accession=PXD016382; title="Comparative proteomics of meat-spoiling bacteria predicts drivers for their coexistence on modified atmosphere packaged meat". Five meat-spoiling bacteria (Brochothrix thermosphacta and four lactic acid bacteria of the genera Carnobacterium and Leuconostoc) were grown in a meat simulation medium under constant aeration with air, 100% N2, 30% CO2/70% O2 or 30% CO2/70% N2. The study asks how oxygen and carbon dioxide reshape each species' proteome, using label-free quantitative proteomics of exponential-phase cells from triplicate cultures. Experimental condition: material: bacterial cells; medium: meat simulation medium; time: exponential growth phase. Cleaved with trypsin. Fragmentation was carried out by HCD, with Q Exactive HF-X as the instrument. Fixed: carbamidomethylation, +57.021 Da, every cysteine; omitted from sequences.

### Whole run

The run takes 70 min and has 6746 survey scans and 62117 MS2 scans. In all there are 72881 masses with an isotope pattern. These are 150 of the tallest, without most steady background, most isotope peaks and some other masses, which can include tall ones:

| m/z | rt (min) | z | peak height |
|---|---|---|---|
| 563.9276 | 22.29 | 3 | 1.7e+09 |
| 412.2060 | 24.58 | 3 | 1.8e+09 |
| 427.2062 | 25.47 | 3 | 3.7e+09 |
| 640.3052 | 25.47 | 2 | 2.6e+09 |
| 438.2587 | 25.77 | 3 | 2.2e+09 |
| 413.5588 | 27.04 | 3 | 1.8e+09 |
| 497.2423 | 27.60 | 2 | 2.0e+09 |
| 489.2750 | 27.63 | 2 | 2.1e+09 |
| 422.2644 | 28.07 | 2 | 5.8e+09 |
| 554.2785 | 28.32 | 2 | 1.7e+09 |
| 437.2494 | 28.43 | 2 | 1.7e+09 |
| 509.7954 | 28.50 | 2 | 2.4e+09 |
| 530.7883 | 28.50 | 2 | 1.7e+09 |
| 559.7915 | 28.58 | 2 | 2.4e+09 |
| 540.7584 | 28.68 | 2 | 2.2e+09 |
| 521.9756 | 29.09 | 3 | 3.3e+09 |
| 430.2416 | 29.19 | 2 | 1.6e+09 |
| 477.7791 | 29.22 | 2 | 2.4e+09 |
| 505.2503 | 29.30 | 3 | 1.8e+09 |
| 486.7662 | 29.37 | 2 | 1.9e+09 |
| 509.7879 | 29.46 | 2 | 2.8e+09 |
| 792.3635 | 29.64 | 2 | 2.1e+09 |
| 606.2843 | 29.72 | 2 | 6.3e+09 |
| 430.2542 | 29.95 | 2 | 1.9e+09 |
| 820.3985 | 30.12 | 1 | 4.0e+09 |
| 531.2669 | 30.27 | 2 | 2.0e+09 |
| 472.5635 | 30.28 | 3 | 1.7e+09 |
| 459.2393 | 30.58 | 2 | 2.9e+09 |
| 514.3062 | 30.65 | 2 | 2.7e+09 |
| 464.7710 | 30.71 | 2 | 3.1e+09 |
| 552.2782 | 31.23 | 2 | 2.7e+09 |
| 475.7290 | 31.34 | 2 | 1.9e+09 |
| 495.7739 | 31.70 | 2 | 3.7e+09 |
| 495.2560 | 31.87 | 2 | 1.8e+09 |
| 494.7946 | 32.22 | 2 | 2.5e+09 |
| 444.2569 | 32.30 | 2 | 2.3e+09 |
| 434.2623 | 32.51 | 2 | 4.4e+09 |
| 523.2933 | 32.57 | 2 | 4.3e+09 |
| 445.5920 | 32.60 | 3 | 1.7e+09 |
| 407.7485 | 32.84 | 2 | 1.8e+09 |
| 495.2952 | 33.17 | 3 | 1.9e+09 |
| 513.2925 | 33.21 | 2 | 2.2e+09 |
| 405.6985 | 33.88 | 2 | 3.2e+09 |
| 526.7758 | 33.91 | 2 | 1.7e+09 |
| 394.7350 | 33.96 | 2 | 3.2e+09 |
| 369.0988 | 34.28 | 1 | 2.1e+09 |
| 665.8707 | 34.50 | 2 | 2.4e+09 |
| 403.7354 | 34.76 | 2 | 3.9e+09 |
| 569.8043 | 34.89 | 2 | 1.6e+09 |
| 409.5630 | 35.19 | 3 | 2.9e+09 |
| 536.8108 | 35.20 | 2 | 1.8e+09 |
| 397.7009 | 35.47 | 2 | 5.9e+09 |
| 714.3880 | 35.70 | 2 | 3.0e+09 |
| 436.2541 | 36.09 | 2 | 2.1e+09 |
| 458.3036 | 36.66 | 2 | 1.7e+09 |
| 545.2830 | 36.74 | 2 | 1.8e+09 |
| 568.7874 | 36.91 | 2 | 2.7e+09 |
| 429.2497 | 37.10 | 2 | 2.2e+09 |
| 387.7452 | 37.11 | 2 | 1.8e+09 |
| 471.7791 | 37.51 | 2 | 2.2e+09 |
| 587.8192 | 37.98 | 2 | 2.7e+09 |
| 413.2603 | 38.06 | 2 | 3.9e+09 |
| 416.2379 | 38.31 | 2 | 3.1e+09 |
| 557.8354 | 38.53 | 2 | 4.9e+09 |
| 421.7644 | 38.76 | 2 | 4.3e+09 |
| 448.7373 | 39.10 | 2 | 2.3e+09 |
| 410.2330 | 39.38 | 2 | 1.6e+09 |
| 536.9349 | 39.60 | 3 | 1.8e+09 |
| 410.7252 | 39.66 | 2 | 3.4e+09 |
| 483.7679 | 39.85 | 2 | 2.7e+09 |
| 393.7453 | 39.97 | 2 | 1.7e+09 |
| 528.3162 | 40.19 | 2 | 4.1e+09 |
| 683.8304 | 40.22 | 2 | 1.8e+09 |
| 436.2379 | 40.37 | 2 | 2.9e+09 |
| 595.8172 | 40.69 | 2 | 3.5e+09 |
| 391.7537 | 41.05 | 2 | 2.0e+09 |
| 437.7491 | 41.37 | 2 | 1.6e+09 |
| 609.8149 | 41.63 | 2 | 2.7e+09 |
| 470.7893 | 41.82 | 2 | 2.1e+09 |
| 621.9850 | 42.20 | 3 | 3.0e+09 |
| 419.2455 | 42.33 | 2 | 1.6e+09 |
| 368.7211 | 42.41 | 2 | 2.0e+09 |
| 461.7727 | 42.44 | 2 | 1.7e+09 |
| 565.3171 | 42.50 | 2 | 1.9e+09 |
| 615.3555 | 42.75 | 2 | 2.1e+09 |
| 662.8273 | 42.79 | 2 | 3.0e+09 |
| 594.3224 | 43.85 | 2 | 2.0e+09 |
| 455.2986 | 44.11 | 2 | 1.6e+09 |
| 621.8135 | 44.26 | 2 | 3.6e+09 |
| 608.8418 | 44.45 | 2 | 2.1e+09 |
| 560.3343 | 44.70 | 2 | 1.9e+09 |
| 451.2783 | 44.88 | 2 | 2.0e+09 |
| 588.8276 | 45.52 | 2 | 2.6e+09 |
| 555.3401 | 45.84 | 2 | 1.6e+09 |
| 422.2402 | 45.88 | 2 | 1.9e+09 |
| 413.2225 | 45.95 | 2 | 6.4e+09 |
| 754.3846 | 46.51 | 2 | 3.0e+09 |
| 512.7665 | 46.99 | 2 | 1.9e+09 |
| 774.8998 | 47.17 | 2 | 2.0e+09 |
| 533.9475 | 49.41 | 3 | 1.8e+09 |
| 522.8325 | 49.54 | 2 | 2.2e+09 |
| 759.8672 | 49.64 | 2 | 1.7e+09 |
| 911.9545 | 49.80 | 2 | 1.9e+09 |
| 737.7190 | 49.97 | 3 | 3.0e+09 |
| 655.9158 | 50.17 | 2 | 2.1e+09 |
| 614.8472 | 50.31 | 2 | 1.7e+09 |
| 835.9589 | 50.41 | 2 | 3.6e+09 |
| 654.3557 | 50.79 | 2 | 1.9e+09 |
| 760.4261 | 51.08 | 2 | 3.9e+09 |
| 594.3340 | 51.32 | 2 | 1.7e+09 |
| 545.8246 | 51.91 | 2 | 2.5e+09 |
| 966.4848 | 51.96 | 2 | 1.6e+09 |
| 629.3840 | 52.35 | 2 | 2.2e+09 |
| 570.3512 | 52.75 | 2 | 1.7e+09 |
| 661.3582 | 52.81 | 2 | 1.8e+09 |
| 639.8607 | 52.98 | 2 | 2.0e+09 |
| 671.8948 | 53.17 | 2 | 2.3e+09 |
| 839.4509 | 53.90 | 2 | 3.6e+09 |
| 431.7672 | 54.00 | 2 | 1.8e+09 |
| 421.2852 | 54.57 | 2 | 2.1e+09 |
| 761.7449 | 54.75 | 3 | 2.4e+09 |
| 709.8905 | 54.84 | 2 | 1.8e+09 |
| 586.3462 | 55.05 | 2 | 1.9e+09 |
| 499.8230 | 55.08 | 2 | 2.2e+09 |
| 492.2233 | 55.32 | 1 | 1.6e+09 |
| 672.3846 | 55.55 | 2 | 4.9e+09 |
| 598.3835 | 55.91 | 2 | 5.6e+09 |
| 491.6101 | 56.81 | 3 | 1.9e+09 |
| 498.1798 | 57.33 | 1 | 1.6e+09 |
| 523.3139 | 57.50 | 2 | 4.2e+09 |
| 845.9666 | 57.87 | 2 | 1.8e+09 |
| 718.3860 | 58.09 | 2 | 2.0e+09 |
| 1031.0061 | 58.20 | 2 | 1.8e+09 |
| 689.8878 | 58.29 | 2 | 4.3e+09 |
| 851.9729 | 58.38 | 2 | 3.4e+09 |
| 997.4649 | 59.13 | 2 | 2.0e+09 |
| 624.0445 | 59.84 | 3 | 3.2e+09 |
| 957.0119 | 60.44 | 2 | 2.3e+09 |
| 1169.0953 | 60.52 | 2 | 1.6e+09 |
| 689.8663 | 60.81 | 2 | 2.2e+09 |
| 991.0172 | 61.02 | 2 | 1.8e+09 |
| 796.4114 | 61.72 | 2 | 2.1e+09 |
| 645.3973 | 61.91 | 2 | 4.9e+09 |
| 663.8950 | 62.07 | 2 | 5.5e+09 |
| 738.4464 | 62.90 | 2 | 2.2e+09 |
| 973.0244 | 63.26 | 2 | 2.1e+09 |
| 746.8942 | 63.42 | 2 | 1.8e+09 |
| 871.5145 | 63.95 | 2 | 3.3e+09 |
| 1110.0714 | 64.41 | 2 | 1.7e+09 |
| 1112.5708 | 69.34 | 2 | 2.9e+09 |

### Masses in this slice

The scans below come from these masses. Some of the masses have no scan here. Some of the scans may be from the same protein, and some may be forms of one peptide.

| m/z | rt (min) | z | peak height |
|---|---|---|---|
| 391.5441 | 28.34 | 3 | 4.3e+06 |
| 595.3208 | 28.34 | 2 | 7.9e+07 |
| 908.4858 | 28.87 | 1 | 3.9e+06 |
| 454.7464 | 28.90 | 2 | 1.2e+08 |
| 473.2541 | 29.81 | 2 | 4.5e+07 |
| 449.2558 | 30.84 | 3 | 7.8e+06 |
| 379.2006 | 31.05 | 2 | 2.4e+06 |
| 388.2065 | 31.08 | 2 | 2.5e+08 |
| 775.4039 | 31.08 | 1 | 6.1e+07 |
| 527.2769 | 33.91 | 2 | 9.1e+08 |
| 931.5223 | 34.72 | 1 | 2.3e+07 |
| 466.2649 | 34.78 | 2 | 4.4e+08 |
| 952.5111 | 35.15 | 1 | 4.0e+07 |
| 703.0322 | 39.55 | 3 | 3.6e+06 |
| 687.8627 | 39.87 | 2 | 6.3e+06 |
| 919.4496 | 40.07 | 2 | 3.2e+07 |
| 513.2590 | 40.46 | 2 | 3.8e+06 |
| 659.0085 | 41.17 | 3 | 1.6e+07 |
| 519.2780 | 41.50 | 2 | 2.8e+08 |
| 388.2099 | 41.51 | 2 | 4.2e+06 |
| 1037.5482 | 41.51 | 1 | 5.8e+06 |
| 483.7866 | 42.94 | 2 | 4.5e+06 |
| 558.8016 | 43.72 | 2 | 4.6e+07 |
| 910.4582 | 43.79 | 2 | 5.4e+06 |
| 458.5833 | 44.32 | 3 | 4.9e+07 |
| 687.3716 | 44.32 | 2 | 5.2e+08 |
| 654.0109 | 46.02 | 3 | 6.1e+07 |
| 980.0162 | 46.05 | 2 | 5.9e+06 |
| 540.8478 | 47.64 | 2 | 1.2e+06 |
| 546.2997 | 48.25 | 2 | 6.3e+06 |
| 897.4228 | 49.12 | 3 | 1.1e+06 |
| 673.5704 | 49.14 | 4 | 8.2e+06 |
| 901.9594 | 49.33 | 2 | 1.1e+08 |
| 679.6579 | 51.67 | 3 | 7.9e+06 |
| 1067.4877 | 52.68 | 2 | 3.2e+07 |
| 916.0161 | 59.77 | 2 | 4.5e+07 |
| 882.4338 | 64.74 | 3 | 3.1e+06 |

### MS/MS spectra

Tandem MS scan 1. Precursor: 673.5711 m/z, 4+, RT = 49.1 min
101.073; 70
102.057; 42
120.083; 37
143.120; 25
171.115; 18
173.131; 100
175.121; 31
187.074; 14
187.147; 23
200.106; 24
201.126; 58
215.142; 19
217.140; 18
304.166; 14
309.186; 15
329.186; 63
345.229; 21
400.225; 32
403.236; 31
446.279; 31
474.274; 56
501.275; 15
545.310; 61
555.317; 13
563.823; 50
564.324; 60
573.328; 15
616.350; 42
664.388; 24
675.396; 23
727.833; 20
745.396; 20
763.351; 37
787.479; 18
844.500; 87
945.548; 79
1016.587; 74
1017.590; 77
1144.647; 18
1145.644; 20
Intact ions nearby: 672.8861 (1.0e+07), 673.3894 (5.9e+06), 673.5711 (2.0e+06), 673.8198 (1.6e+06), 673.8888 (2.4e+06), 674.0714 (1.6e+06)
Peak identities: 175.121 -> y1, 304.166 -> y2, 403.236 -> y3, 474.274 -> y4, 545.310 -> y5, 616.350 -> y6, 745.396 -> y7, 727.833 -> b12++, 763.351 -> b13++, 217.140 -> a2, 102.057 -> Imm-E, 120.083 -> Imm-F
Suggested sequence: MLFDTHTHLNDEAFSGEEAAAVER at M+1
Conf.: fairly confident, 90%
Protein: TatD family deoxyribonuclease (CKN69_09080, A0A2R8A3G0)

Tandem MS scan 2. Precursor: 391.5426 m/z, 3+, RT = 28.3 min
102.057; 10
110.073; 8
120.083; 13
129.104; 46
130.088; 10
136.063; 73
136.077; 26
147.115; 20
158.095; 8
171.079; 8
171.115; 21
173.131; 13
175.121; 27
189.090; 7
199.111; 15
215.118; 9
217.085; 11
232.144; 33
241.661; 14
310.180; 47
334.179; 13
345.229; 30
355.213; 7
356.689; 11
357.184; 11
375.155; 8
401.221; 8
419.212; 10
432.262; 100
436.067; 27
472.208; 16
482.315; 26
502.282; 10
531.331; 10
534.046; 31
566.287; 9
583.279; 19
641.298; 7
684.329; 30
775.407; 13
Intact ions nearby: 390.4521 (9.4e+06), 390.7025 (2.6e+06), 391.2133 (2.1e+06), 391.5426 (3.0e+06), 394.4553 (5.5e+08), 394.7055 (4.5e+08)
Peak identities: 175.121 -> y1, 232.144 -> y2, 345.229 -> y3, 432.262 -> y4, 531.331 -> y5, 775.407 -> y7, 158.095 -> y1-NH3, 215.118 -> y2-NH3, 171.079 -> a2, 102.057 -> Imm-E
Suggested sequence: N[-17.0265]TAKDEVSLGR
Conf.: leaning, 70%
Could also be: another sequence or form (doubtful, 30%)
Protein: Transcription elongation factor GreA (greA, A0A2R8A0Z4), if the peptide is right

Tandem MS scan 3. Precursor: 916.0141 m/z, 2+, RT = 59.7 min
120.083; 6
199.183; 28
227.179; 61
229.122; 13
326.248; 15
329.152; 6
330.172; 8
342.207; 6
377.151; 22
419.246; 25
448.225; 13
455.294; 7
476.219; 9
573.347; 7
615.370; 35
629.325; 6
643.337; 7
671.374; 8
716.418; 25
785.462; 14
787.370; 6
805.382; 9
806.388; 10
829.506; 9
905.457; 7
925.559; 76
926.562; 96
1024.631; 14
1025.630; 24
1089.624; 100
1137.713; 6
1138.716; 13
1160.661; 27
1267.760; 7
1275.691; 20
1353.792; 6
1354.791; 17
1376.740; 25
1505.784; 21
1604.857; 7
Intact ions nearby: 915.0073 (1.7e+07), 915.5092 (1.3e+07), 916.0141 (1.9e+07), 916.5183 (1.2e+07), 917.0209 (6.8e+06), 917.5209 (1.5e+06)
Peak identities: 419.246 -> y3, 615.370 -> y5, 716.418 -> y6, 829.506 -> y7, 1089.624 -> y9, 1160.661 -> y10, 1275.691 -> y11, 1376.740 -> y12, 1505.784 -> y13, 1604.857 -> y14, 227.179 -> b2, 326.248 -> b3, 455.294 -> b4, 671.374 -> b6, 199.183 -> a2, 229.122 -> int VE, 330.172 -> int VET, 342.207 -> int LVE, 120.083 -> Imm-F
Suggested sequence: LLVETDAPYLTPVPFR
Conf.: confident, 99%
Protein: TatD family deoxyribonuclease (CKN69_09080, A0A2R8A3G0)

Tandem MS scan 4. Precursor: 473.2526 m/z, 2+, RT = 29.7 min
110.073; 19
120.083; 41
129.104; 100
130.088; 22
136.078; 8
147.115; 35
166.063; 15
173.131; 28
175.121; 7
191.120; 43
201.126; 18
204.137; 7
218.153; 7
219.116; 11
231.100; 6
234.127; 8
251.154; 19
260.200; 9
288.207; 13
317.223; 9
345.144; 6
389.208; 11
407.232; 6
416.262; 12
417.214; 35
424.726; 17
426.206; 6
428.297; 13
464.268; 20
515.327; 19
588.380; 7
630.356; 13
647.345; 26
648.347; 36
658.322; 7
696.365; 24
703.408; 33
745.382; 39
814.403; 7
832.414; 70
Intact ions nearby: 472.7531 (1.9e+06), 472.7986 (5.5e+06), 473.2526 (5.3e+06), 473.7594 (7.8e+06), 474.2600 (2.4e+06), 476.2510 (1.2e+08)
Peak identities: 147.115 -> y1, 218.153 -> y2, 515.327 -> y5, 630.356 -> y6, 745.382 -> y7, 832.414 -> y8, 201.126 -> b2, 129.104 -> y1-H2O, 130.088 -> y1-NH3, 814.403 -> y8-H2O, 173.131 -> a2
Suggested sequence: ISN[+0.9840]DSPIAK
Conf.: confident, 99%
Protein: Transcription elongation factor GreA (greA, A0A2R8A0Z4)

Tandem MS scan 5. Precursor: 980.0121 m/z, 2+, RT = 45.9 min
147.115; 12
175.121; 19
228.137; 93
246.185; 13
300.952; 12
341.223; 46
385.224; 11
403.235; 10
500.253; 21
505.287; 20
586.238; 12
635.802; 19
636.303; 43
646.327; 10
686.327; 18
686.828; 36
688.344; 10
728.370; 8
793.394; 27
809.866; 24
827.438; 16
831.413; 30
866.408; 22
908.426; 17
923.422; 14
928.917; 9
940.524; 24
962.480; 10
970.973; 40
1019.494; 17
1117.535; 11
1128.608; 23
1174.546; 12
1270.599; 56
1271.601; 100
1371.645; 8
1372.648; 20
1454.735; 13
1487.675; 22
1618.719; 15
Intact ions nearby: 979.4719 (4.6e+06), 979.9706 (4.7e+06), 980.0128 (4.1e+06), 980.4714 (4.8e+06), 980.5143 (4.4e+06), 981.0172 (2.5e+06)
Peak identities: 147.115 -> y1, 246.185 -> y2, 505.287 -> y4, 831.413 -> y8, 1019.494 -> y10, 385.224 -> b3, 500.253 -> b4, 728.370 -> b6, 827.438 -> b7, 940.524 -> b8, 1128.608 -> b10, 1454.735 -> b14, 793.394 -> b15++, 586.238 -> int PGGDMQ
Suggested sequence: RIDDEVVISTPGGDMQVK
Conf.: confident, 99%
Protein: Transcription elongation factor GreA (greA, A0A2R8A0Z4)

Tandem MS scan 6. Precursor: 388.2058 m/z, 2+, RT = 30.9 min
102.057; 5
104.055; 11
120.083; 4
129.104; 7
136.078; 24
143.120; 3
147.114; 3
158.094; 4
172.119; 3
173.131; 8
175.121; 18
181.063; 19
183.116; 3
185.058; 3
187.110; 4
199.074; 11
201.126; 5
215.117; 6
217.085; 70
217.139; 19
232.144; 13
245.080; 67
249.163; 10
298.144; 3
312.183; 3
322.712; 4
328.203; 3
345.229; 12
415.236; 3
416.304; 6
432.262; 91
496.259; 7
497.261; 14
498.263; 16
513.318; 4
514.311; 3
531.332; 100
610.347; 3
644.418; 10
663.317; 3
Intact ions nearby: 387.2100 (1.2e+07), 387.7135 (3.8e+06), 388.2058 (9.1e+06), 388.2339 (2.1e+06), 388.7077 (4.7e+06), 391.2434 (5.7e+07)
Peak identities: 175.121 -> y1, 232.144 -> y2, 345.229 -> y3, 432.262 -> y4, 531.332 -> y5, 245.080 -> b2, 158.094 -> y1-NH3, 215.117 -> y2-NH3, 328.203 -> y3-NH3, 415.236 -> y4-NH3, 513.318 -> y5-H2O, 217.085 -> a2, 173.131 -> int SL-CO, 183.116 -> int SL-H2O, 187.110 -> int VS, 201.126 -> int SL, 102.057 -> Imm-E
Suggested sequence: DEVSLGR
Conf.: confident, 99%
Protein: Transcription elongation factor GreA (greA, A0A2R8A0Z4)

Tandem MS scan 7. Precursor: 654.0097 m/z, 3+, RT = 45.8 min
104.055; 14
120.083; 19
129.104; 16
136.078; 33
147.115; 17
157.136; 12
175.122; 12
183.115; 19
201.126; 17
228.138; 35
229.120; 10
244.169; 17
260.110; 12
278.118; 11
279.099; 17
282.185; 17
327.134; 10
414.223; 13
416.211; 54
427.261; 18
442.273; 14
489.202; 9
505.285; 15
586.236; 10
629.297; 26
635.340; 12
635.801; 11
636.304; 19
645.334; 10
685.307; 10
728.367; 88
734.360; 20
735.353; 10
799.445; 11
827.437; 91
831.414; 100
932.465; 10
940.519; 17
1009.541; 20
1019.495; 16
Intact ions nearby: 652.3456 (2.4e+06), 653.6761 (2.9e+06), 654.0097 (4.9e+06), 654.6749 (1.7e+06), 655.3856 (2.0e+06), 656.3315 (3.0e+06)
Peak identities: 147.115 -> y1, 505.285 -> y4, 734.360 -> y7, 831.414 -> y8, 416.211 -> y8++, 932.465 -> y9, 1019.495 -> y10, 629.297 -> b5, 728.367 -> b6, 827.437 -> b7, 414.223 -> b7++, 940.519 -> b8, 129.104 -> y1-H2O, 1009.541 -> b9-H2O, 799.445 -> a7, 183.115 -> int IS-H2O, 201.126 -> int IS, 228.138 -> int QV, 229.120 -> int ID, 260.110 -> int MQ, 327.134 -> int PGGD, 586.236 -> int PGGDMQ, 104.055 -> Imm-M
Suggested sequence: RIDDEVVISTPGGDMQVK at M+1
Conf.: confident, 99%
Protein: Transcription elongation factor GreA (greA, A0A2R8A0Z4)

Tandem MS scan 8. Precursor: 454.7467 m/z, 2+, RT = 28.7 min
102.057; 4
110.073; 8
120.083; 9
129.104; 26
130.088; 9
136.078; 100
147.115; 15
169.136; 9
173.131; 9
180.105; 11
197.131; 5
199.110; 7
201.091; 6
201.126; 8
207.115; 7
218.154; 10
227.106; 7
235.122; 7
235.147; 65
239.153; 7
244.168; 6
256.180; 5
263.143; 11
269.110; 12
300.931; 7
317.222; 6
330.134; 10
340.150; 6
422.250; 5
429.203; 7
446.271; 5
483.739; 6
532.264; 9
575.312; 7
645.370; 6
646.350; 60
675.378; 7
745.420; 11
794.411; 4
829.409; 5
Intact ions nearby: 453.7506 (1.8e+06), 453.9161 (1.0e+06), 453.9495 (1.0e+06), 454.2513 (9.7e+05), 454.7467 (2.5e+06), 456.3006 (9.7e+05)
Peak identities: 147.115 -> y1, 218.154 -> y2, 317.222 -> y3, 446.271 -> y4, 575.312 -> y5, 646.350 -> y6, 745.420 -> y7, 263.143 -> b2, 129.104 -> y1-H2O, 130.088 -> y1-NH3, 201.126 -> y2-NH3, 235.147 -> a2, 201.091 -> int AE, 330.134 -> int AEE, 429.203 -> int VAEE, 102.057 -> Imm-E, 136.078 -> Imm-Y
Suggested sequence: YVAEEVAK
Conf.: confident, 99%
Protein: TatD family deoxyribonuclease (CKN69_09080, A0A2R8A3G0)

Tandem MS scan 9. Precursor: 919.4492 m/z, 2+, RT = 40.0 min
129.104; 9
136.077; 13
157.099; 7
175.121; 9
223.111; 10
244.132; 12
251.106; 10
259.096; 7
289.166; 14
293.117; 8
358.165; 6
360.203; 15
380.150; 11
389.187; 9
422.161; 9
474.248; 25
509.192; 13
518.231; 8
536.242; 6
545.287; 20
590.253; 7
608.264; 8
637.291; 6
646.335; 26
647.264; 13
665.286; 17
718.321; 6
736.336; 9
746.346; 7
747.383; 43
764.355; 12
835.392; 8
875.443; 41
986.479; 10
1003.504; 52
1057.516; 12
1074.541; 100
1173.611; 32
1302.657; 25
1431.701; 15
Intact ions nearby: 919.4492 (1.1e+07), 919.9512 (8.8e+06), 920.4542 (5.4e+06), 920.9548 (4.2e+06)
Peak identities: 175.121 -> y1, 289.166 -> y2, 360.203 -> y3, 474.248 -> y4, 545.287 -> y5, 646.335 -> y6, 747.383 -> y7, 875.443 -> y8, 1003.504 -> y9, 1074.541 -> y10, 1173.611 -> y11, 1302.657 -> y12, 1431.701 -> y13, 157.099 -> b2, 244.132 -> b3, 536.242 -> b5, 665.286 -> b6, 764.355 -> b7, 835.392 -> b8, 986.479 -> y9-NH3, 1057.516 -> y10-NH3, 389.187 -> b4-H2O, 518.231 -> b5-H2O, 746.346 -> b7-H2O, 129.104 -> a2, 637.291 -> a6, 223.111 -> int SY-CO, 251.106 -> int SY, 259.096 -> int EE, 293.117 -> int YE, 358.165 -> int EEV, 380.150 -> int SYE, 422.161 -> int YEE, 509.192 -> int SYEE, 136.077 -> Imm-Y
Suggested sequence: GVSYEEVAQQTTANANR
Conf.: confident, 99%
Protein: TatD family deoxyribonuclease (CKN69_09080, A0A2R8A3G0)

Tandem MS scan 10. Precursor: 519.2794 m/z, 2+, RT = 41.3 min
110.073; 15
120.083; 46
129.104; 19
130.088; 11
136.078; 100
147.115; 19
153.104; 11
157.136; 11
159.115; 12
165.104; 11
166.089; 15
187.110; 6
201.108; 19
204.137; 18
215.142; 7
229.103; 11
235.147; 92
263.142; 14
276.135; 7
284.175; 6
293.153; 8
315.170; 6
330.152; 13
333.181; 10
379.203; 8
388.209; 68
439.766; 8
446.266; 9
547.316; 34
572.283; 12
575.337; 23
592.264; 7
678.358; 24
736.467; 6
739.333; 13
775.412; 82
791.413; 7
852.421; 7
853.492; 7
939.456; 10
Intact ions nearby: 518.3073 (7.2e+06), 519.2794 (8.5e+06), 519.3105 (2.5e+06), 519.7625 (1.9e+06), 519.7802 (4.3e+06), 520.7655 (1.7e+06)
Peak identities: 147.115 -> y1, 204.137 -> y2, 333.181 -> y3, 446.266 -> y4, 547.316 -> y5, 678.358 -> y6, 775.412 -> y7, 388.209 -> y7++, 263.142 -> b2, 129.104 -> y1-H2O, 130.088 -> y1-NH3, 187.110 -> y2-NH3, 315.170 -> y3-H2O, 379.203 -> y7-H2O++, 235.147 -> a2, 201.108 -> int PM-CO, 215.142 -> int TL, 229.103 -> int PM, 330.152 -> int PMT, 572.283 -> int PMTLE, 136.078 -> Imm-Y
Suggested sequence: VYPMTLEGK
Conf.: confident, 99%
Protein: Transcription elongation factor GreA (greA, A0A2R8A0Z4)
Probably mixed in: VSLFDSNEK [z=2] - 592.264 -> y5, 739.333 -> y6, 852.421 -> y7, 939.456 -> y8

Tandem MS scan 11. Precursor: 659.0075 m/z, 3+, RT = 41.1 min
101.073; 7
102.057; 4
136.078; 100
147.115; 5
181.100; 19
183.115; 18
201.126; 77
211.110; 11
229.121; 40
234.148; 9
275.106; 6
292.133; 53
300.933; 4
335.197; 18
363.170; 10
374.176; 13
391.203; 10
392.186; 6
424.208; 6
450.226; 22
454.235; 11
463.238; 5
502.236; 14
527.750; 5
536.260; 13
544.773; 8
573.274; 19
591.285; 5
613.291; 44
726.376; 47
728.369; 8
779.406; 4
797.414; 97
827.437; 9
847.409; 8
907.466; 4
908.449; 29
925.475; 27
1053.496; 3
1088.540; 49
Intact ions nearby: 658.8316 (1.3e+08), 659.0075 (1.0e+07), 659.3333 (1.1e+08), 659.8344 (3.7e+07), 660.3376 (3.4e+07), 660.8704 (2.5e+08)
Compared with scan 5, this peptide measures about 15.99 Da heavier. The peaks in common include that scan's b6, b7 and y1. Shifted by that mass: scan 5's y8 to 847.409.
Peak identities: 147.115 -> y1, 847.409 -> y8, 424.208 -> y8++, 728.369 -> b6, 827.437 -> b7, 101.073 -> Imm-Q, 102.057 -> Imm-E
Suggested sequence: RIDDEVVISTPGGDM[+15.9949]QVK
Conf.: tentative, 60%
Could also be: another sequence or form (tentative, 40%)
Protein: Transcription elongation factor GreA (greA, A0A2R8A0Z4), if the peptide is right
Probably mixed in: EVYQALYDTSK [z=2] - 229.121 -> b2, 234.148 -> y2, 335.197 -> y3, 392.186 -> b3, 450.226 -> y4, 591.285 -> b5, 613.291 -> y5, 726.376 -> y6, 797.414 -> y7, 925.475 -> y8, 1088.540 -> y9

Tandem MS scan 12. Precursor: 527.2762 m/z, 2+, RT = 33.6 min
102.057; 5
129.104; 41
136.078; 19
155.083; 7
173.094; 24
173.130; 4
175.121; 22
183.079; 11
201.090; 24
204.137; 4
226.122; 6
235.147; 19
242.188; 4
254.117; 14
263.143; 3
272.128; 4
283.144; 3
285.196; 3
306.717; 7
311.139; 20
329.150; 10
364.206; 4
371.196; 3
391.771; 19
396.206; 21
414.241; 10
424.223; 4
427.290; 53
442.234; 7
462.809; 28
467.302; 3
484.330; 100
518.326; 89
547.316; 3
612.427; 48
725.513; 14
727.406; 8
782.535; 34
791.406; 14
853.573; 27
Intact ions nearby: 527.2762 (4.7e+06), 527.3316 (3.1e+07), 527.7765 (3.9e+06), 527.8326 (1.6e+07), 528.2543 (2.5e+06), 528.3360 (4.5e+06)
Relative to scan 10, this peptide measures about 15.99 Da heavier. Shared peaks include scan 10's b2, y2 and y5. Moved by the same mass, divided by the ion's charge: that scan's y7 to 791.406, y7++ to 396.206.
Peak identities: 204.137 -> y2, 547.316 -> y5, 791.406 -> y7, 396.206 -> y7++, 263.143 -> b2, 129.104 -> y1-H2O, 727.406 -> y7-CH4SO, 364.206 -> y7-CH4SO++, 235.147 -> a2, 102.057 -> Imm-E, 136.078 -> Imm-Y
Suggested sequence: VYPM[+15.9949]TLEGK
Conf.: fairly confident, 90%
Protein: Transcription elongation factor GreA (greA, A0A2R8A0Z4)
Probably mixed in: EAAGLKPVIR [z=2] - 175.121 -> y1, 201.090 -> b2, 272.128 -> b3, 329.150 -> b4, 442.234 -> b5, 484.330 -> y4, 612.427 -> y5, 725.513 -> y6, 782.535 -> y7, 853.573 -> y8

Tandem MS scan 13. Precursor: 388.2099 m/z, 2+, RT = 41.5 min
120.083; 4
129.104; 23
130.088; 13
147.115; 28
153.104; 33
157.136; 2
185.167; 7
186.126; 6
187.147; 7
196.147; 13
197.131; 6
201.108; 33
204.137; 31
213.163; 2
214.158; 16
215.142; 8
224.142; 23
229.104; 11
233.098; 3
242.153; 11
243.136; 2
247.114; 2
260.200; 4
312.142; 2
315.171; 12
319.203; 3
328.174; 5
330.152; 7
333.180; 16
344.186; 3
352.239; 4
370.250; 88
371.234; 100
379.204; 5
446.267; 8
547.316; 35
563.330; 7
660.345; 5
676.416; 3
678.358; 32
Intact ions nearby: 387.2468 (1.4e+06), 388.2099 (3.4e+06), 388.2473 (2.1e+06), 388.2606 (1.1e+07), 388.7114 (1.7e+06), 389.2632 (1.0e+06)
Against scan 10, this peptide measures about 262.14 Da lighter. The two peak together, so the shorter may have broken off the longer in the ion source. The peaks in common include that scan's y1, y2, y3, y4, y5 and y6.
Peak identities: 147.115 -> y1, 204.137 -> y2, 333.180 -> y3, 446.267 -> y4, 547.316 -> y5, 678.358 -> y6, 229.104 -> b2, 330.152 -> b3, 129.104 -> y1-H2O, 130.088 -> y1-NH3, 186.126 -> y2-H2O, 315.171 -> y3-H2O, 660.345 -> y6-H2O, 312.142 -> b3-H2O, 201.108 -> a2, 379.204 -> precursor-H2O++, 344.186 -> int TLE
Suggested sequence: PMTLEGK
Conf.: confident, 99%
Protein: Transcription elongation factor GreA (greA, A0A2R8A0Z4)

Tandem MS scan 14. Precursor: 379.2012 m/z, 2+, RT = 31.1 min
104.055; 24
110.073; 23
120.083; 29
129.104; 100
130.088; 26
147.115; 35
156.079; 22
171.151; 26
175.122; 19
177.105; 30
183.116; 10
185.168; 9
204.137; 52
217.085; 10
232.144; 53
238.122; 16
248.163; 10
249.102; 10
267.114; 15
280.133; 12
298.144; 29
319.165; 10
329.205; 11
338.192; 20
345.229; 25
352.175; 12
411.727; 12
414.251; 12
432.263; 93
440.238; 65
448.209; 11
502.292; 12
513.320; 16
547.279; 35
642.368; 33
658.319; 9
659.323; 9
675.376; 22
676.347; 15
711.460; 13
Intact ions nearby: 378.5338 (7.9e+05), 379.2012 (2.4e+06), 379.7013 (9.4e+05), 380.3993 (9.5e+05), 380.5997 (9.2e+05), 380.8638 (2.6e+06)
Peak identities: 175.122 -> y1, 232.144 -> y2, 345.229 -> y3, 414.251 -> y4, 513.320 -> y5, 642.368 -> y6, 217.085 -> a2
Suggested sequence: DEVS[-18.0106]LGR
Conf.: tentative, 50%
Could also be: DE[-18.0106]VSLGR (doubtful, 15%); D[-18.0106]EVSLGR (doubtful, 15%); another sequence or form (doubtful, 20%)
Same sequence; the site is what is uncertain.
Protein: Transcription elongation factor GreA (greA, A0A2R8A0Z4), if the peptide is right

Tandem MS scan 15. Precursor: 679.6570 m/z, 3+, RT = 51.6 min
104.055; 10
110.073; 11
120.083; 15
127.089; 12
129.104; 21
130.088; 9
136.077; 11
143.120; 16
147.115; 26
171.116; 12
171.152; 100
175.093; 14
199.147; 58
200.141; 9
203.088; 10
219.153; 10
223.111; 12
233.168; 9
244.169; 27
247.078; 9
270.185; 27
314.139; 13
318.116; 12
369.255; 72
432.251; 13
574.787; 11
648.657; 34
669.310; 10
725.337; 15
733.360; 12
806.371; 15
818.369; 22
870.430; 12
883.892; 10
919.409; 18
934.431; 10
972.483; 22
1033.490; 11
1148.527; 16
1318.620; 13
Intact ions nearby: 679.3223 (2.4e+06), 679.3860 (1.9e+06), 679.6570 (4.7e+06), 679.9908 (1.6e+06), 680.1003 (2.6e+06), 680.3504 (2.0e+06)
Peak identities: 147.115 -> y1, 244.169 -> y2, 432.251 -> y4, 733.360 -> y6, 1033.490 -> y8, 1318.620 -> y11, 725.337 -> y12++, 818.369 -> y14++, 883.892 -> y15++, 919.409 -> y16++, 199.147 -> b2, 270.185 -> b3, 129.104 -> y1-H2O, 130.088 -> y1-NH3, 870.430 -> b9-H2O, 1148.527 -> b11-H2O, 171.152 -> a2, 143.120 -> int VA-CO, 171.116 -> int VA, 175.093 -> int AM-CO, 203.088 -> int AM, 318.116 -> int MGE, 104.055 -> Imm-M, 110.073 -> Imm-H, 136.077 -> Imm-Y
Suggested sequence: VVAMGEMGLDYHWDTSPK at M+1
Conf.: confident, 99%
Protein: TatD family deoxyribonuclease (CKN69_09080, A0A2R8A3G0)

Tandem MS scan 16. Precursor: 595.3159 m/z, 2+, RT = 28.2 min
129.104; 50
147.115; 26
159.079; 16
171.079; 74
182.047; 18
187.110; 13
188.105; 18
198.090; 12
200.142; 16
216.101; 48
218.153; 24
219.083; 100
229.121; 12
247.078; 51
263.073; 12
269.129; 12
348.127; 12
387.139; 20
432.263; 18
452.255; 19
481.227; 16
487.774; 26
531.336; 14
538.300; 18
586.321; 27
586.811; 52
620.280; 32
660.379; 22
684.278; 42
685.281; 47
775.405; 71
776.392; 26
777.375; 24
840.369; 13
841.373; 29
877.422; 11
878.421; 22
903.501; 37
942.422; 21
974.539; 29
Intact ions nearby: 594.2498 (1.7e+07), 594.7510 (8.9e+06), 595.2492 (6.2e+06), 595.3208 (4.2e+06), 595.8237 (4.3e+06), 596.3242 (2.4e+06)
Peak identities: 432.263 -> y4, 531.336 -> y5, 660.379 -> y6, 775.405 -> y7, 903.501 -> y8, 452.255 -> y8++, 974.539 -> y9, 487.774 -> y9++, 538.300 -> y10++, 216.101 -> b2, 198.090 -> b2-H2O, 269.129 -> b3-H2O, 188.105 -> a2, 586.321 -> precursor-H2O++, 586.811 -> precursor-NH3++
Suggested sequence: NTAKDEVSLGR
Conf.: fairly confident, 90%
Protein: Transcription elongation factor GreA (greA, A0A2R8A0Z4)

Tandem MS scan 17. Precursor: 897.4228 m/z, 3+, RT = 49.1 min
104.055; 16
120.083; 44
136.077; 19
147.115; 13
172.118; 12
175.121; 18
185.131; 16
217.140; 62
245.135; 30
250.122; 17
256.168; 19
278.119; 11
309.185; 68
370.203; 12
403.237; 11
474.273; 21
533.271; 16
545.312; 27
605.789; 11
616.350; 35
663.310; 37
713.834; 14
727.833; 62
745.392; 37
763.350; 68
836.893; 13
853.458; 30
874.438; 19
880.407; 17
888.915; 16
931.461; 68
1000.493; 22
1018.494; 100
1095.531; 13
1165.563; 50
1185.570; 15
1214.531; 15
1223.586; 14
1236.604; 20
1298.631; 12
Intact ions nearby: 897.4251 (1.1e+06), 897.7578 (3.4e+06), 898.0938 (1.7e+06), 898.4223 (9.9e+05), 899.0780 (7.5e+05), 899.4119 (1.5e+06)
Peak identities: 175.121 -> y1, 403.237 -> y3, 474.273 -> y4, 545.312 -> y5, 616.350 -> y6, 745.392 -> y7, 874.438 -> y8, 931.461 -> y9, 1018.494 -> y10, 1165.563 -> y11, 1236.604 -> y12, 245.135 -> b2, 605.789 -> b10++, 663.310 -> b11++, 727.833 -> b12++, 763.350 -> b13++, 836.893 -> b14++, 880.407 -> b15++, 217.140 -> a2, 104.055 -> Imm-M, 120.083 -> Imm-F
Suggested sequence: MLFDTHTHLNDEAFSGEEAAAVER
Conf.: confident, 99%
Protein: TatD family deoxyribonuclease (CKN69_09080, A0A2R8A3G0)

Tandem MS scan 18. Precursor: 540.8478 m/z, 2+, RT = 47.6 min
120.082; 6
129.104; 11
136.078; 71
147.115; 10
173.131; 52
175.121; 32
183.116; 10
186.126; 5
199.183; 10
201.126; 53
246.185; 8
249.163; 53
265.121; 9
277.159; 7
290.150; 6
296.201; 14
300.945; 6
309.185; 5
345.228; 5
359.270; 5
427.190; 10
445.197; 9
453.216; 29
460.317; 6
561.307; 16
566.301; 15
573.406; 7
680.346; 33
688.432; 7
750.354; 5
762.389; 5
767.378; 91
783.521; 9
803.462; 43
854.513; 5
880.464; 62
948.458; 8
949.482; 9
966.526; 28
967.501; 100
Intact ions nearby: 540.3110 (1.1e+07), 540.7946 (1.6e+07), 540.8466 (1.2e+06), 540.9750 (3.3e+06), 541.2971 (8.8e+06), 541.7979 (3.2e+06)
Peak identities: 147.115 -> y1, 854.513 -> y7, 199.183 -> a2
Suggested sequence: LIQQLQLPK
Conf.: fairly confident, 90%
Protein: TatD family deoxyribonuclease (CKN69_09080, A0A2R8A3G0)

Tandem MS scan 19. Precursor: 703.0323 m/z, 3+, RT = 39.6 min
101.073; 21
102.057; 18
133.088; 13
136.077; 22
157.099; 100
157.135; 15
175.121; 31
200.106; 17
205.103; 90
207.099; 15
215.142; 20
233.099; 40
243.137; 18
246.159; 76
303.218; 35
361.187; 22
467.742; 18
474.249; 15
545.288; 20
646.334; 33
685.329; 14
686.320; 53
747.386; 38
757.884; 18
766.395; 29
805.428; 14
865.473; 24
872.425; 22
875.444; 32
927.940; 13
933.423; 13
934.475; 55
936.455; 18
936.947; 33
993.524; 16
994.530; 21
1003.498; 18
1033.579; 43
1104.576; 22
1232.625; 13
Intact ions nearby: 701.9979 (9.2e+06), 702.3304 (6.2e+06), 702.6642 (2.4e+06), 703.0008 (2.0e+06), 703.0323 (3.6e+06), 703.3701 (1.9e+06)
Relative to scan 9, this peptide measures about 269.19 Da heavier. The peaks in common include scan 9's y1, y4, y5, y6, y7, y8 and y9. Shifted by that mass: that scan's b5 to 805.428 (b7 here), b6 to 934.475 (b8 here), b8 to 1104.576 (b10 here).
Peak identities: 175.121 -> y1, 474.249 -> y4, 545.288 -> y5, 646.334 -> y6, 747.386 -> y7, 875.444 -> y8, 1003.498 -> y9, 805.428 -> b7, 934.475 -> b8, 467.742 -> b8++, 1104.576 -> b10, 1232.625 -> b11, 101.073 -> Imm-Q, 102.057 -> Imm-E, 136.077 -> Imm-Y
Suggested sequence: LRGVSYEEVAQQTTANANR
Conf.: confident, 99%
Protein: TatD family deoxyribonuclease (CKN69_09080, A0A2R8A3G0)

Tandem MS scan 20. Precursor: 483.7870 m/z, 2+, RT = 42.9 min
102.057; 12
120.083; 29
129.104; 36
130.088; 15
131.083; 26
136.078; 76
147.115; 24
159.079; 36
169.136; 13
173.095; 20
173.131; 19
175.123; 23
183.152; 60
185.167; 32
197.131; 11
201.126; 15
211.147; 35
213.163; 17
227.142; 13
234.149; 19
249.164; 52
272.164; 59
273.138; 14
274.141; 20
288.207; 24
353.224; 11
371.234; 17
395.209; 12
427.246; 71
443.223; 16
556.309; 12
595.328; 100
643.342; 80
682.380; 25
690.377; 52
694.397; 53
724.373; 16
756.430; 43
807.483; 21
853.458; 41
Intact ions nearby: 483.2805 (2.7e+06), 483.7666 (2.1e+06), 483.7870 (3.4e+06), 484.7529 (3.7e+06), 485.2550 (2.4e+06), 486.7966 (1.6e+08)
Peak identities: 175.123 -> y1, 443.223 -> y3, 556.309 -> y4, 643.342 -> y5, 756.430 -> y6, 427.246 -> y7++, 211.147 -> b2, 183.152 -> a2
Suggested sequence: LPISIHMR
Conf.: confident, 99%
Protein: TatD family deoxyribonuclease (CKN69_09080, A0A2R8A3G0)

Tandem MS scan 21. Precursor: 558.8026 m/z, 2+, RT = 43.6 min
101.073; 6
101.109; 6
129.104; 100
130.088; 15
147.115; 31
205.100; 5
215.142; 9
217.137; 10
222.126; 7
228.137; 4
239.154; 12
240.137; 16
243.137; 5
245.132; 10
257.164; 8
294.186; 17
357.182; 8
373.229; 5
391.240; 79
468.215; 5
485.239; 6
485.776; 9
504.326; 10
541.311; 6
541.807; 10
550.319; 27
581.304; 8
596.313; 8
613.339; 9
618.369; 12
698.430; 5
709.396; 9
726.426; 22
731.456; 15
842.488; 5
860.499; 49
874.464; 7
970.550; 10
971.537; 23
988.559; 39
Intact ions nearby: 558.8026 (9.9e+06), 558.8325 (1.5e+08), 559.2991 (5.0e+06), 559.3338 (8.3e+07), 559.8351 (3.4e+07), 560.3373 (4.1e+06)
Peak identities: 147.115 -> y1, 874.464 -> y7, 243.137 -> b2, 357.182 -> b3, 130.088 -> y1-NH3, 468.215 -> b4-H2O, 581.304 -> b5-H2O, 215.142 -> a2
Suggested sequence: LENELEELK
Conf.: fairly confident, 90%
Protein: Transcription elongation factor GreA (greA, A0A2R8A0Z4)

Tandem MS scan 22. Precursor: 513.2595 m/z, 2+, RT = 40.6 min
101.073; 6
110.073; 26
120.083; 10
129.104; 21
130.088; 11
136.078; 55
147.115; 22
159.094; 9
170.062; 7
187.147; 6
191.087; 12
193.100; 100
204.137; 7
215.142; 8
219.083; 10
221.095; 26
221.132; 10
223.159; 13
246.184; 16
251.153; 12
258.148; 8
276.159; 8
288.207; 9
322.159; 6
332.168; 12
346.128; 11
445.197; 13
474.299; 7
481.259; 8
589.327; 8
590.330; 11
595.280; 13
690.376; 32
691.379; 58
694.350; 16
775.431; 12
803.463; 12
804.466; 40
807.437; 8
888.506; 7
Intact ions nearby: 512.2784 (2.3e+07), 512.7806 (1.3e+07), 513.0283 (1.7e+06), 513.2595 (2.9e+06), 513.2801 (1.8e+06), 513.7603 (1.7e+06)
Peak identities: 147.115 -> y1, 276.159 -> y2, 595.280 -> y5, 694.350 -> y6, 807.437 -> y7, 219.083 -> b2, 332.168 -> b3, 129.104 -> y1-H2O, 130.088 -> y1-NH3, 258.148 -> y2-H2O, 191.087 -> a2, 481.259 -> precursor-CH4SO++, 120.083 -> Imm-F
Suggested sequence: M[+15.9949]AIVGFDEK
Conf.: confident, 99%
Protein: TatD family deoxyribonuclease (CKN69_09080, A0A2R8A3G0)
Probably mixed in: GYITDEVVK [z=2] - 221.095 -> b2, 246.184 -> y2, 474.299 -> y4, 589.327 -> y5, 690.376 -> y6, 803.463 -> y7

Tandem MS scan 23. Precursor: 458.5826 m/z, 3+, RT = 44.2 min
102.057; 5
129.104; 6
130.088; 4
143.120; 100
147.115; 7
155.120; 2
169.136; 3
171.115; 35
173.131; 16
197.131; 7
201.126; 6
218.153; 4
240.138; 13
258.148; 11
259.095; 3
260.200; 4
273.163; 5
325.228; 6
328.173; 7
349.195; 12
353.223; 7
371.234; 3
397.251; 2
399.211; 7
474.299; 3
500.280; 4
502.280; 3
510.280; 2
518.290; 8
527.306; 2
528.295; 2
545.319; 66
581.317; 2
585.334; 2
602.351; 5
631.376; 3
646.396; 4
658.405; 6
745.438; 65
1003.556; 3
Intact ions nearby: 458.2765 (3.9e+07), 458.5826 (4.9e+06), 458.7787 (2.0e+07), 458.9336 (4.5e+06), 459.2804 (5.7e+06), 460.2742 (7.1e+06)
Peak identities: 147.115 -> y1, 260.200 -> y2, 518.290 -> y4, 631.376 -> y5, 258.148 -> b2, 371.234 -> b3, 500.280 -> b4, 129.104 -> y1-H2O, 130.088 -> y1-NH3, 240.138 -> b2-H2O, 353.223 -> b3-H2O, 102.057 -> a1
Suggested sequence: EKLENELEELK
Conf.: confident, 99%
Protein: Transcription elongation factor GreA (greA, A0A2R8A0Z4)
Probably mixed in: AVSIPVMAK [z=2] - 171.115 -> b2, 218.153 -> y2, 349.195 -> y3, 545.319 -> y5, 658.405 -> y6, 745.438 -> y7

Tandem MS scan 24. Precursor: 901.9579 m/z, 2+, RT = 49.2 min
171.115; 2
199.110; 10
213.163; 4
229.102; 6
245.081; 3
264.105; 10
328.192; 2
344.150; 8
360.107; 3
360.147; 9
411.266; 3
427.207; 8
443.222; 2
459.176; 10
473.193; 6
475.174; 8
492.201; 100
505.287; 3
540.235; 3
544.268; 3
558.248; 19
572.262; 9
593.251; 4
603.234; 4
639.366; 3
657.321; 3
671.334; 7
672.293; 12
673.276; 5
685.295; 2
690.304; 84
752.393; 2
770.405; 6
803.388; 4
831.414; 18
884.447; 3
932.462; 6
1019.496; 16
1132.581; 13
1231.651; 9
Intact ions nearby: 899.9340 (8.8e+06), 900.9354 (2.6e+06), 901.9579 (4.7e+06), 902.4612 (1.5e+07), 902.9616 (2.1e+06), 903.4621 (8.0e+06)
Against scan 5, this peptide measures about 156.11 Da lighter. The peaks in common include that scan's y4, y8 and y10. Shifted by that mass: scan 5's b4 to 344.150 (b3 here), b6 to 572.262 (b5 here), b7 to 671.334 (b6 here).
Peak identities: 505.287 -> y4, 831.414 -> y8, 932.462 -> y9, 1019.496 -> y10, 1132.581 -> y11, 1231.651 -> y12, 344.150 -> b3, 473.193 -> b4, 572.262 -> b5, 671.334 -> b6, 544.268 -> a5, 328.192 -> int EVV, 360.107 -> int DDE, 443.222 -> int DEVV, 459.176 -> int DDEV
Suggested sequence: IDDEVVISTPGGDMQVK
Conf.: confident, 99%
Protein: Transcription elongation factor GreA (greA, A0A2R8A0Z4)

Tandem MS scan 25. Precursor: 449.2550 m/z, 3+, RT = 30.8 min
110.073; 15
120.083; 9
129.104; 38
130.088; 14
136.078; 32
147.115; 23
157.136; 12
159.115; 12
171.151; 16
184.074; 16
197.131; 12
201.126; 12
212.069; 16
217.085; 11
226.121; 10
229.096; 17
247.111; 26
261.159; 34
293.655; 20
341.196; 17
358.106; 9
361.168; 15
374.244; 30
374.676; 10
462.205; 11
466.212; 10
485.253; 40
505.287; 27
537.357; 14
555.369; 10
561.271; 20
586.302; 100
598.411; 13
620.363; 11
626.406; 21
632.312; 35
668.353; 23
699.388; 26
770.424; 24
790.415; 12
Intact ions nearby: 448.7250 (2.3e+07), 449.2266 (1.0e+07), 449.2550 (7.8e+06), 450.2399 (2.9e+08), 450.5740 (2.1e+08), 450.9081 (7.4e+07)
Peak identities: 147.115 -> y1, 790.415 -> y7, 201.126 -> b2, 130.088 -> y1-NH3
Suggested sequence: LSEIIDNKNTAK
Conf.: fairly confident, 90%
Protein: Transcription elongation factor GreA (greA, A0A2R8A0Z4)

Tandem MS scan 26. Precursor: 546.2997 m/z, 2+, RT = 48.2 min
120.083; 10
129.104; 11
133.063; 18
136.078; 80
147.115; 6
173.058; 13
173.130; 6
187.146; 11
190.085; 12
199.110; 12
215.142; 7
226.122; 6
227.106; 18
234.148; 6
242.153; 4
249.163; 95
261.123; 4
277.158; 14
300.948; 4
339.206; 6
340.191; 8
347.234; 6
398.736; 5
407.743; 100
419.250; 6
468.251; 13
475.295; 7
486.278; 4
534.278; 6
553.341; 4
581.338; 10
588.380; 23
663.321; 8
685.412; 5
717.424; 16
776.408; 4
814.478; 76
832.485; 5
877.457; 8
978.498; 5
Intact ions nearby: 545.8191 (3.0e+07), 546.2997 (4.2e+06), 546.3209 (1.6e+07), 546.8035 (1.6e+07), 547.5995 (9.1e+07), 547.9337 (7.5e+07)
Peak identities: 419.250 -> y3, 534.278 -> y4, 663.321 -> y5, 776.408 -> y6, 877.457 -> y7, 978.498 -> y8, 215.142 -> b2, 187.146 -> a2
Suggested sequence: ITTLEN[+0.9840]MIR
Conf.: fairly confident, 90%
Protein: Transcription elongation factor GreA (greA, A0A2R8A0Z4)

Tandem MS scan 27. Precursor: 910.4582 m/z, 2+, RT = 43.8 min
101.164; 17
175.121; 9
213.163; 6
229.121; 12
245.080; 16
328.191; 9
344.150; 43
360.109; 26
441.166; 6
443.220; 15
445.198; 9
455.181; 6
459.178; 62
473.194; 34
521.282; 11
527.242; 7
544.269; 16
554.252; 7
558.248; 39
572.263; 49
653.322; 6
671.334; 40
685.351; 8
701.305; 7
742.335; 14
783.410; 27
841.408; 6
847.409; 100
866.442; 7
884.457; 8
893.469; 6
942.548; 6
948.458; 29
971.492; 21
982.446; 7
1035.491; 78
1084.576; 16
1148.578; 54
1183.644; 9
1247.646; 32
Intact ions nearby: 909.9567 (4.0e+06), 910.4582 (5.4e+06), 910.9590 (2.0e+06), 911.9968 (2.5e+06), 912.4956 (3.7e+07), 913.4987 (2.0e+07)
Peak identities: 521.282 -> y4, 847.409 -> y8, 948.458 -> y9, 1035.491 -> y10, 1148.578 -> y11, 1247.646 -> y12, 229.121 -> b2, 344.150 -> b3, 473.194 -> b4, 572.263 -> b5, 671.334 -> b6, 783.410 -> y8-CH4SO, 884.457 -> y9-CH4SO, 971.492 -> y10-CH4SO, 1084.576 -> y11-CH4SO, 1183.644 -> y12-CH4SO, 455.181 -> b4-H2O, 554.252 -> b5-H2O, 653.322 -> b6-H2O, 445.198 -> a4, 544.269 -> a5, 213.163 -> int VI, 245.080 -> int DE, 328.191 -> int EVV, 360.109 -> int DDE, 443.220 -> int DEVV, 459.178 -> int DDEV
Suggested sequence: IDDEVVISTPGGDM[+15.9949]QVK at M+1
Conf.: confident, 98%
Protein: Transcription elongation factor GreA (greA, A0A2R8A0Z4)

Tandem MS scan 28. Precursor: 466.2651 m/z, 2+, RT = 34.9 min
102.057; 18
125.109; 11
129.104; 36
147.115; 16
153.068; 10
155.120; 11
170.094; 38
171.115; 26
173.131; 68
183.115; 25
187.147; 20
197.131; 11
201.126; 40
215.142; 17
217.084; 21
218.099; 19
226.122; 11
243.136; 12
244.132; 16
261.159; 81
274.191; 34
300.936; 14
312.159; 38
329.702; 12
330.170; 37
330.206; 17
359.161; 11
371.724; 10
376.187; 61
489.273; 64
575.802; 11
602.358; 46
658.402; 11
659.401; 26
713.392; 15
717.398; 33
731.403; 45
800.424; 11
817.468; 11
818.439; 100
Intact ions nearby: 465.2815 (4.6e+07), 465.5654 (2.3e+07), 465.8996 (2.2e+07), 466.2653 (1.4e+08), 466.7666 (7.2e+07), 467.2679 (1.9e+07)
Compared with scan 25, the neutral mass is about 414.23 Da lighter. Recurring here: scan 25's b2 and y1. Moved by the same mass: that scan's y7 to 376.187 (y3 here).
Peak identities: 147.115 -> y1, 261.159 -> y2, 376.187 -> y3, 489.273 -> y4, 602.358 -> y5, 731.403 -> y6, 818.439 -> y7, 201.126 -> b2, 330.170 -> b3, 129.104 -> y1-H2O, 244.132 -> y2-NH3, 359.161 -> y3-NH3, 713.392 -> y6-H2O, 800.424 -> y7-H2O, 183.115 -> b2-H2O, 312.159 -> b3-H2O, 173.131 -> a2, 215.142 -> int EI-CO, 217.084 -> int SE, 243.136 -> int EI, 102.057 -> Imm-E
Suggested sequence: LSEIIDNK
Conf.: confident, 99%
Protein: Transcription elongation factor GreA (greA, A0A2R8A0Z4)

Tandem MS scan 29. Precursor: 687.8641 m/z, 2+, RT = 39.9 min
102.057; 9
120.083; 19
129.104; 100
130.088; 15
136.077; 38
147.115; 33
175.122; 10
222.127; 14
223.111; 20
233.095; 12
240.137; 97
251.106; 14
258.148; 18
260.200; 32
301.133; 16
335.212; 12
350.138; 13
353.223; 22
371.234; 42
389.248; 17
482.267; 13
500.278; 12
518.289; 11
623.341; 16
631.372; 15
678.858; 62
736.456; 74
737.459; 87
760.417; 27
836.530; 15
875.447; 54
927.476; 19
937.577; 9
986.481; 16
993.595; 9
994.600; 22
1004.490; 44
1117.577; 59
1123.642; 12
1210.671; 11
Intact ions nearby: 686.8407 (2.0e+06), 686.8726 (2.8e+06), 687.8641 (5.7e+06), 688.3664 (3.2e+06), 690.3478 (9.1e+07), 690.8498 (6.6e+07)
Relative to scan 23, this peptide measures about 0.99 Da heavier. Recurring here: scan 23's b2, b3, b4, y1, y2, y4 and y5.
Peak identities: 147.115 -> y1, 260.200 -> y2, 389.248 -> y3, 518.289 -> y4, 631.372 -> y5, 760.417 -> y6, 875.447 -> y7, 1004.490 -> y8, 1117.577 -> y9, 623.341 -> y10++, 258.148 -> b2, 371.234 -> b3, 500.278 -> b4, 986.481 -> b8, 129.104 -> y1-H2O, 130.088 -> y1-NH3, 240.137 -> b2-H2O, 353.223 -> b3-H2O, 482.267 -> b4-H2O, 102.057 -> a1, 678.858 -> precursor-H2O++
Suggested sequence: EKLEN[+0.9840]ELEELK
Conf.: confident, 99%
Protein: Transcription elongation factor GreA (greA, A0A2R8A0Z4)

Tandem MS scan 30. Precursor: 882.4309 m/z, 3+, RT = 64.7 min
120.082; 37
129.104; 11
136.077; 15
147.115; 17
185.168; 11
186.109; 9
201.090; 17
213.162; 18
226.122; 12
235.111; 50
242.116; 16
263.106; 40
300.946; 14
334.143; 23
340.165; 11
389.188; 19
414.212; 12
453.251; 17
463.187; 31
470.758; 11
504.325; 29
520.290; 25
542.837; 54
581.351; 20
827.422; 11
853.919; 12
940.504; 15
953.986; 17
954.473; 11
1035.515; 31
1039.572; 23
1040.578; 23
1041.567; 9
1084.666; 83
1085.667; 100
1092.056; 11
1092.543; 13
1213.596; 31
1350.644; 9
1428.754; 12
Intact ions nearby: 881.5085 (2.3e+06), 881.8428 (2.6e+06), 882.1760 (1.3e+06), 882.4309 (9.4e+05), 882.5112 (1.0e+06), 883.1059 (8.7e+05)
Peak identities: 147.115 -> y1, 1213.596 -> y10, 1350.644 -> y11, 853.919 -> y14++, 953.986 -> y16++, 1035.515 -> y17++, 1092.056 -> y18++, 263.106 -> b2, 334.143 -> b3, 463.187 -> b4, 129.104 -> y1-H2O, 235.111 -> a2, 120.082 -> Imm-F, 136.077 -> Imm-Y
Suggested sequence: DFAEIYSIIGWHPTEAYLYNDK
Conf.: fairly confident, 90%
Protein: TatD family deoxyribonuclease (CKN69_09080, A0A2R8A3G0)

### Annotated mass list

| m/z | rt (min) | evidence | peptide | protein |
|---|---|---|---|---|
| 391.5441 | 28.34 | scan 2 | N[-17.0265]TAKDEVSLGR (uncertain) | greA, if the peptide is right |
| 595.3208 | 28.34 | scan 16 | NTAKDEVSLGR | greA |
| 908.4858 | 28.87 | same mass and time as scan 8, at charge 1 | YVAEEVAK | TatD family deoxyribonuclease (A0A2R8A3G0) |
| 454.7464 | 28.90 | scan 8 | YVAEEVAK | TatD family deoxyribonuclease (A0A2R8A3G0) |
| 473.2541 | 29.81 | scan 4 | ISN[+0.9840]DSPIAK | greA |
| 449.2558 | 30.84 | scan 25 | LSEIIDNKNTAK | greA |
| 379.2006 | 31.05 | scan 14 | DEVS[-18.0106]LGR (only a guess) | greA, if the peptide is right |
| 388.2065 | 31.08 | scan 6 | DEVSLGR | greA |
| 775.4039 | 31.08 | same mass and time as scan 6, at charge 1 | DEVSLGR | greA |
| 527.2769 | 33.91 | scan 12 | VYPM[+15.9949]TLEGK | greA |
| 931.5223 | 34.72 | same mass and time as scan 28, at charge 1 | LSEIIDNK | greA |
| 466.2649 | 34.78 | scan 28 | LSEIIDNK | greA |
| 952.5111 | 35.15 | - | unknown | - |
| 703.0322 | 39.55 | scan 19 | LRGVSYEEVAQQTTANANR | TatD family deoxyribonuclease (A0A2R8A3G0) |
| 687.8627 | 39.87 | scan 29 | EKLEN[+0.9840]ELEELK | greA |
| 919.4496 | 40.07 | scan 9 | GVSYEEVAQQTTANANR | TatD family deoxyribonuclease (A0A2R8A3G0) |
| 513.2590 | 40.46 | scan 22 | M[+15.9949]AIVGFDEK | TatD family deoxyribonuclease (A0A2R8A3G0) |
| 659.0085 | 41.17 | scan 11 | RIDDEVVISTPGGDM[+15.9949]QVK (uncertain) | greA, if the peptide is right |
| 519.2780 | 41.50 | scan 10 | VYPMTLEGK | greA |
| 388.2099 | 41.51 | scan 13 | PMTLEGK | greA |
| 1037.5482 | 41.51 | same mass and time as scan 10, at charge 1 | VYPMTLEGK | greA |
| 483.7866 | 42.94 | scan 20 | LPISIHMR | TatD family deoxyribonuclease (A0A2R8A3G0) |
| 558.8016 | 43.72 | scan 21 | LENELEELK | greA |
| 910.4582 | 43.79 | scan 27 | IDDEVVISTPGGDM[+15.9949]QVK at M+1 | greA |
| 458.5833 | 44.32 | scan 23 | EKLENELEELK | greA |
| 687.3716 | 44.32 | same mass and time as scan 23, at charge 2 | EKLENELEELK | greA |
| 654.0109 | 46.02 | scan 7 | RIDDEVVISTPGGDMQVK at M+1 | greA |
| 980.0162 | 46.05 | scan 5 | RIDDEVVISTPGGDMQVK | greA |
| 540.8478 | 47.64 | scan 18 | LIQQLQLPK | TatD family deoxyribonuclease (A0A2R8A3G0) |
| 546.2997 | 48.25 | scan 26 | ITTLEN[+0.9840]MIR | greA |
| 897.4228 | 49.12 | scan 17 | MLFDTHTHLNDEAFSGEEAAAVER | TatD family deoxyribonuclease (A0A2R8A3G0) |
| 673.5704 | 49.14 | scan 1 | MLFDTHTHLNDEAFSGEEAAAVER at M+1 | TatD family deoxyribonuclease (A0A2R8A3G0) |
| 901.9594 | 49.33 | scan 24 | IDDEVVISTPGGDMQVK | greA |
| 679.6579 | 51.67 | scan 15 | VVAMGEMGLDYHWDTSPK at M+1 | TatD family deoxyribonuclease (A0A2R8A3G0) |
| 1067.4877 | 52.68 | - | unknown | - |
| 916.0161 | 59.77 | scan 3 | LLVETDAPYLTPVPFR | TatD family deoxyribonuclease (A0A2R8A3G0) |
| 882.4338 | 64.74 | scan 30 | DFAEIYSIIGWHPTEAYLYNDK | TatD family deoxyribonuclease (A0A2R8A3G0) |

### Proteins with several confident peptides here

- Scans 1, 3, 8, 9, 15, 17, 18, 19, 20, 22 and 30: 10 peptides of TatD family deoxyribonuclease (CKN69_09080, A0A2R8A3G0). These scans cover residues 1-24, 33-41, 52-73, 78-104, 123-130, 198-213 and 224-250 of its 255 residues.
- Scans 4, 5, 6, 7, 10, 12, 13, 16, 21, 23, 24, 25, 26, 27, 28 and 29: 12 peptides of Transcription elongation factor GreA (greA, A0A2R8A0Z4). These scans cover residues 5-24, 64-91, 121-129 and 135-152 of its 157 residues. Scans 2, 11 and 14 may belong here too.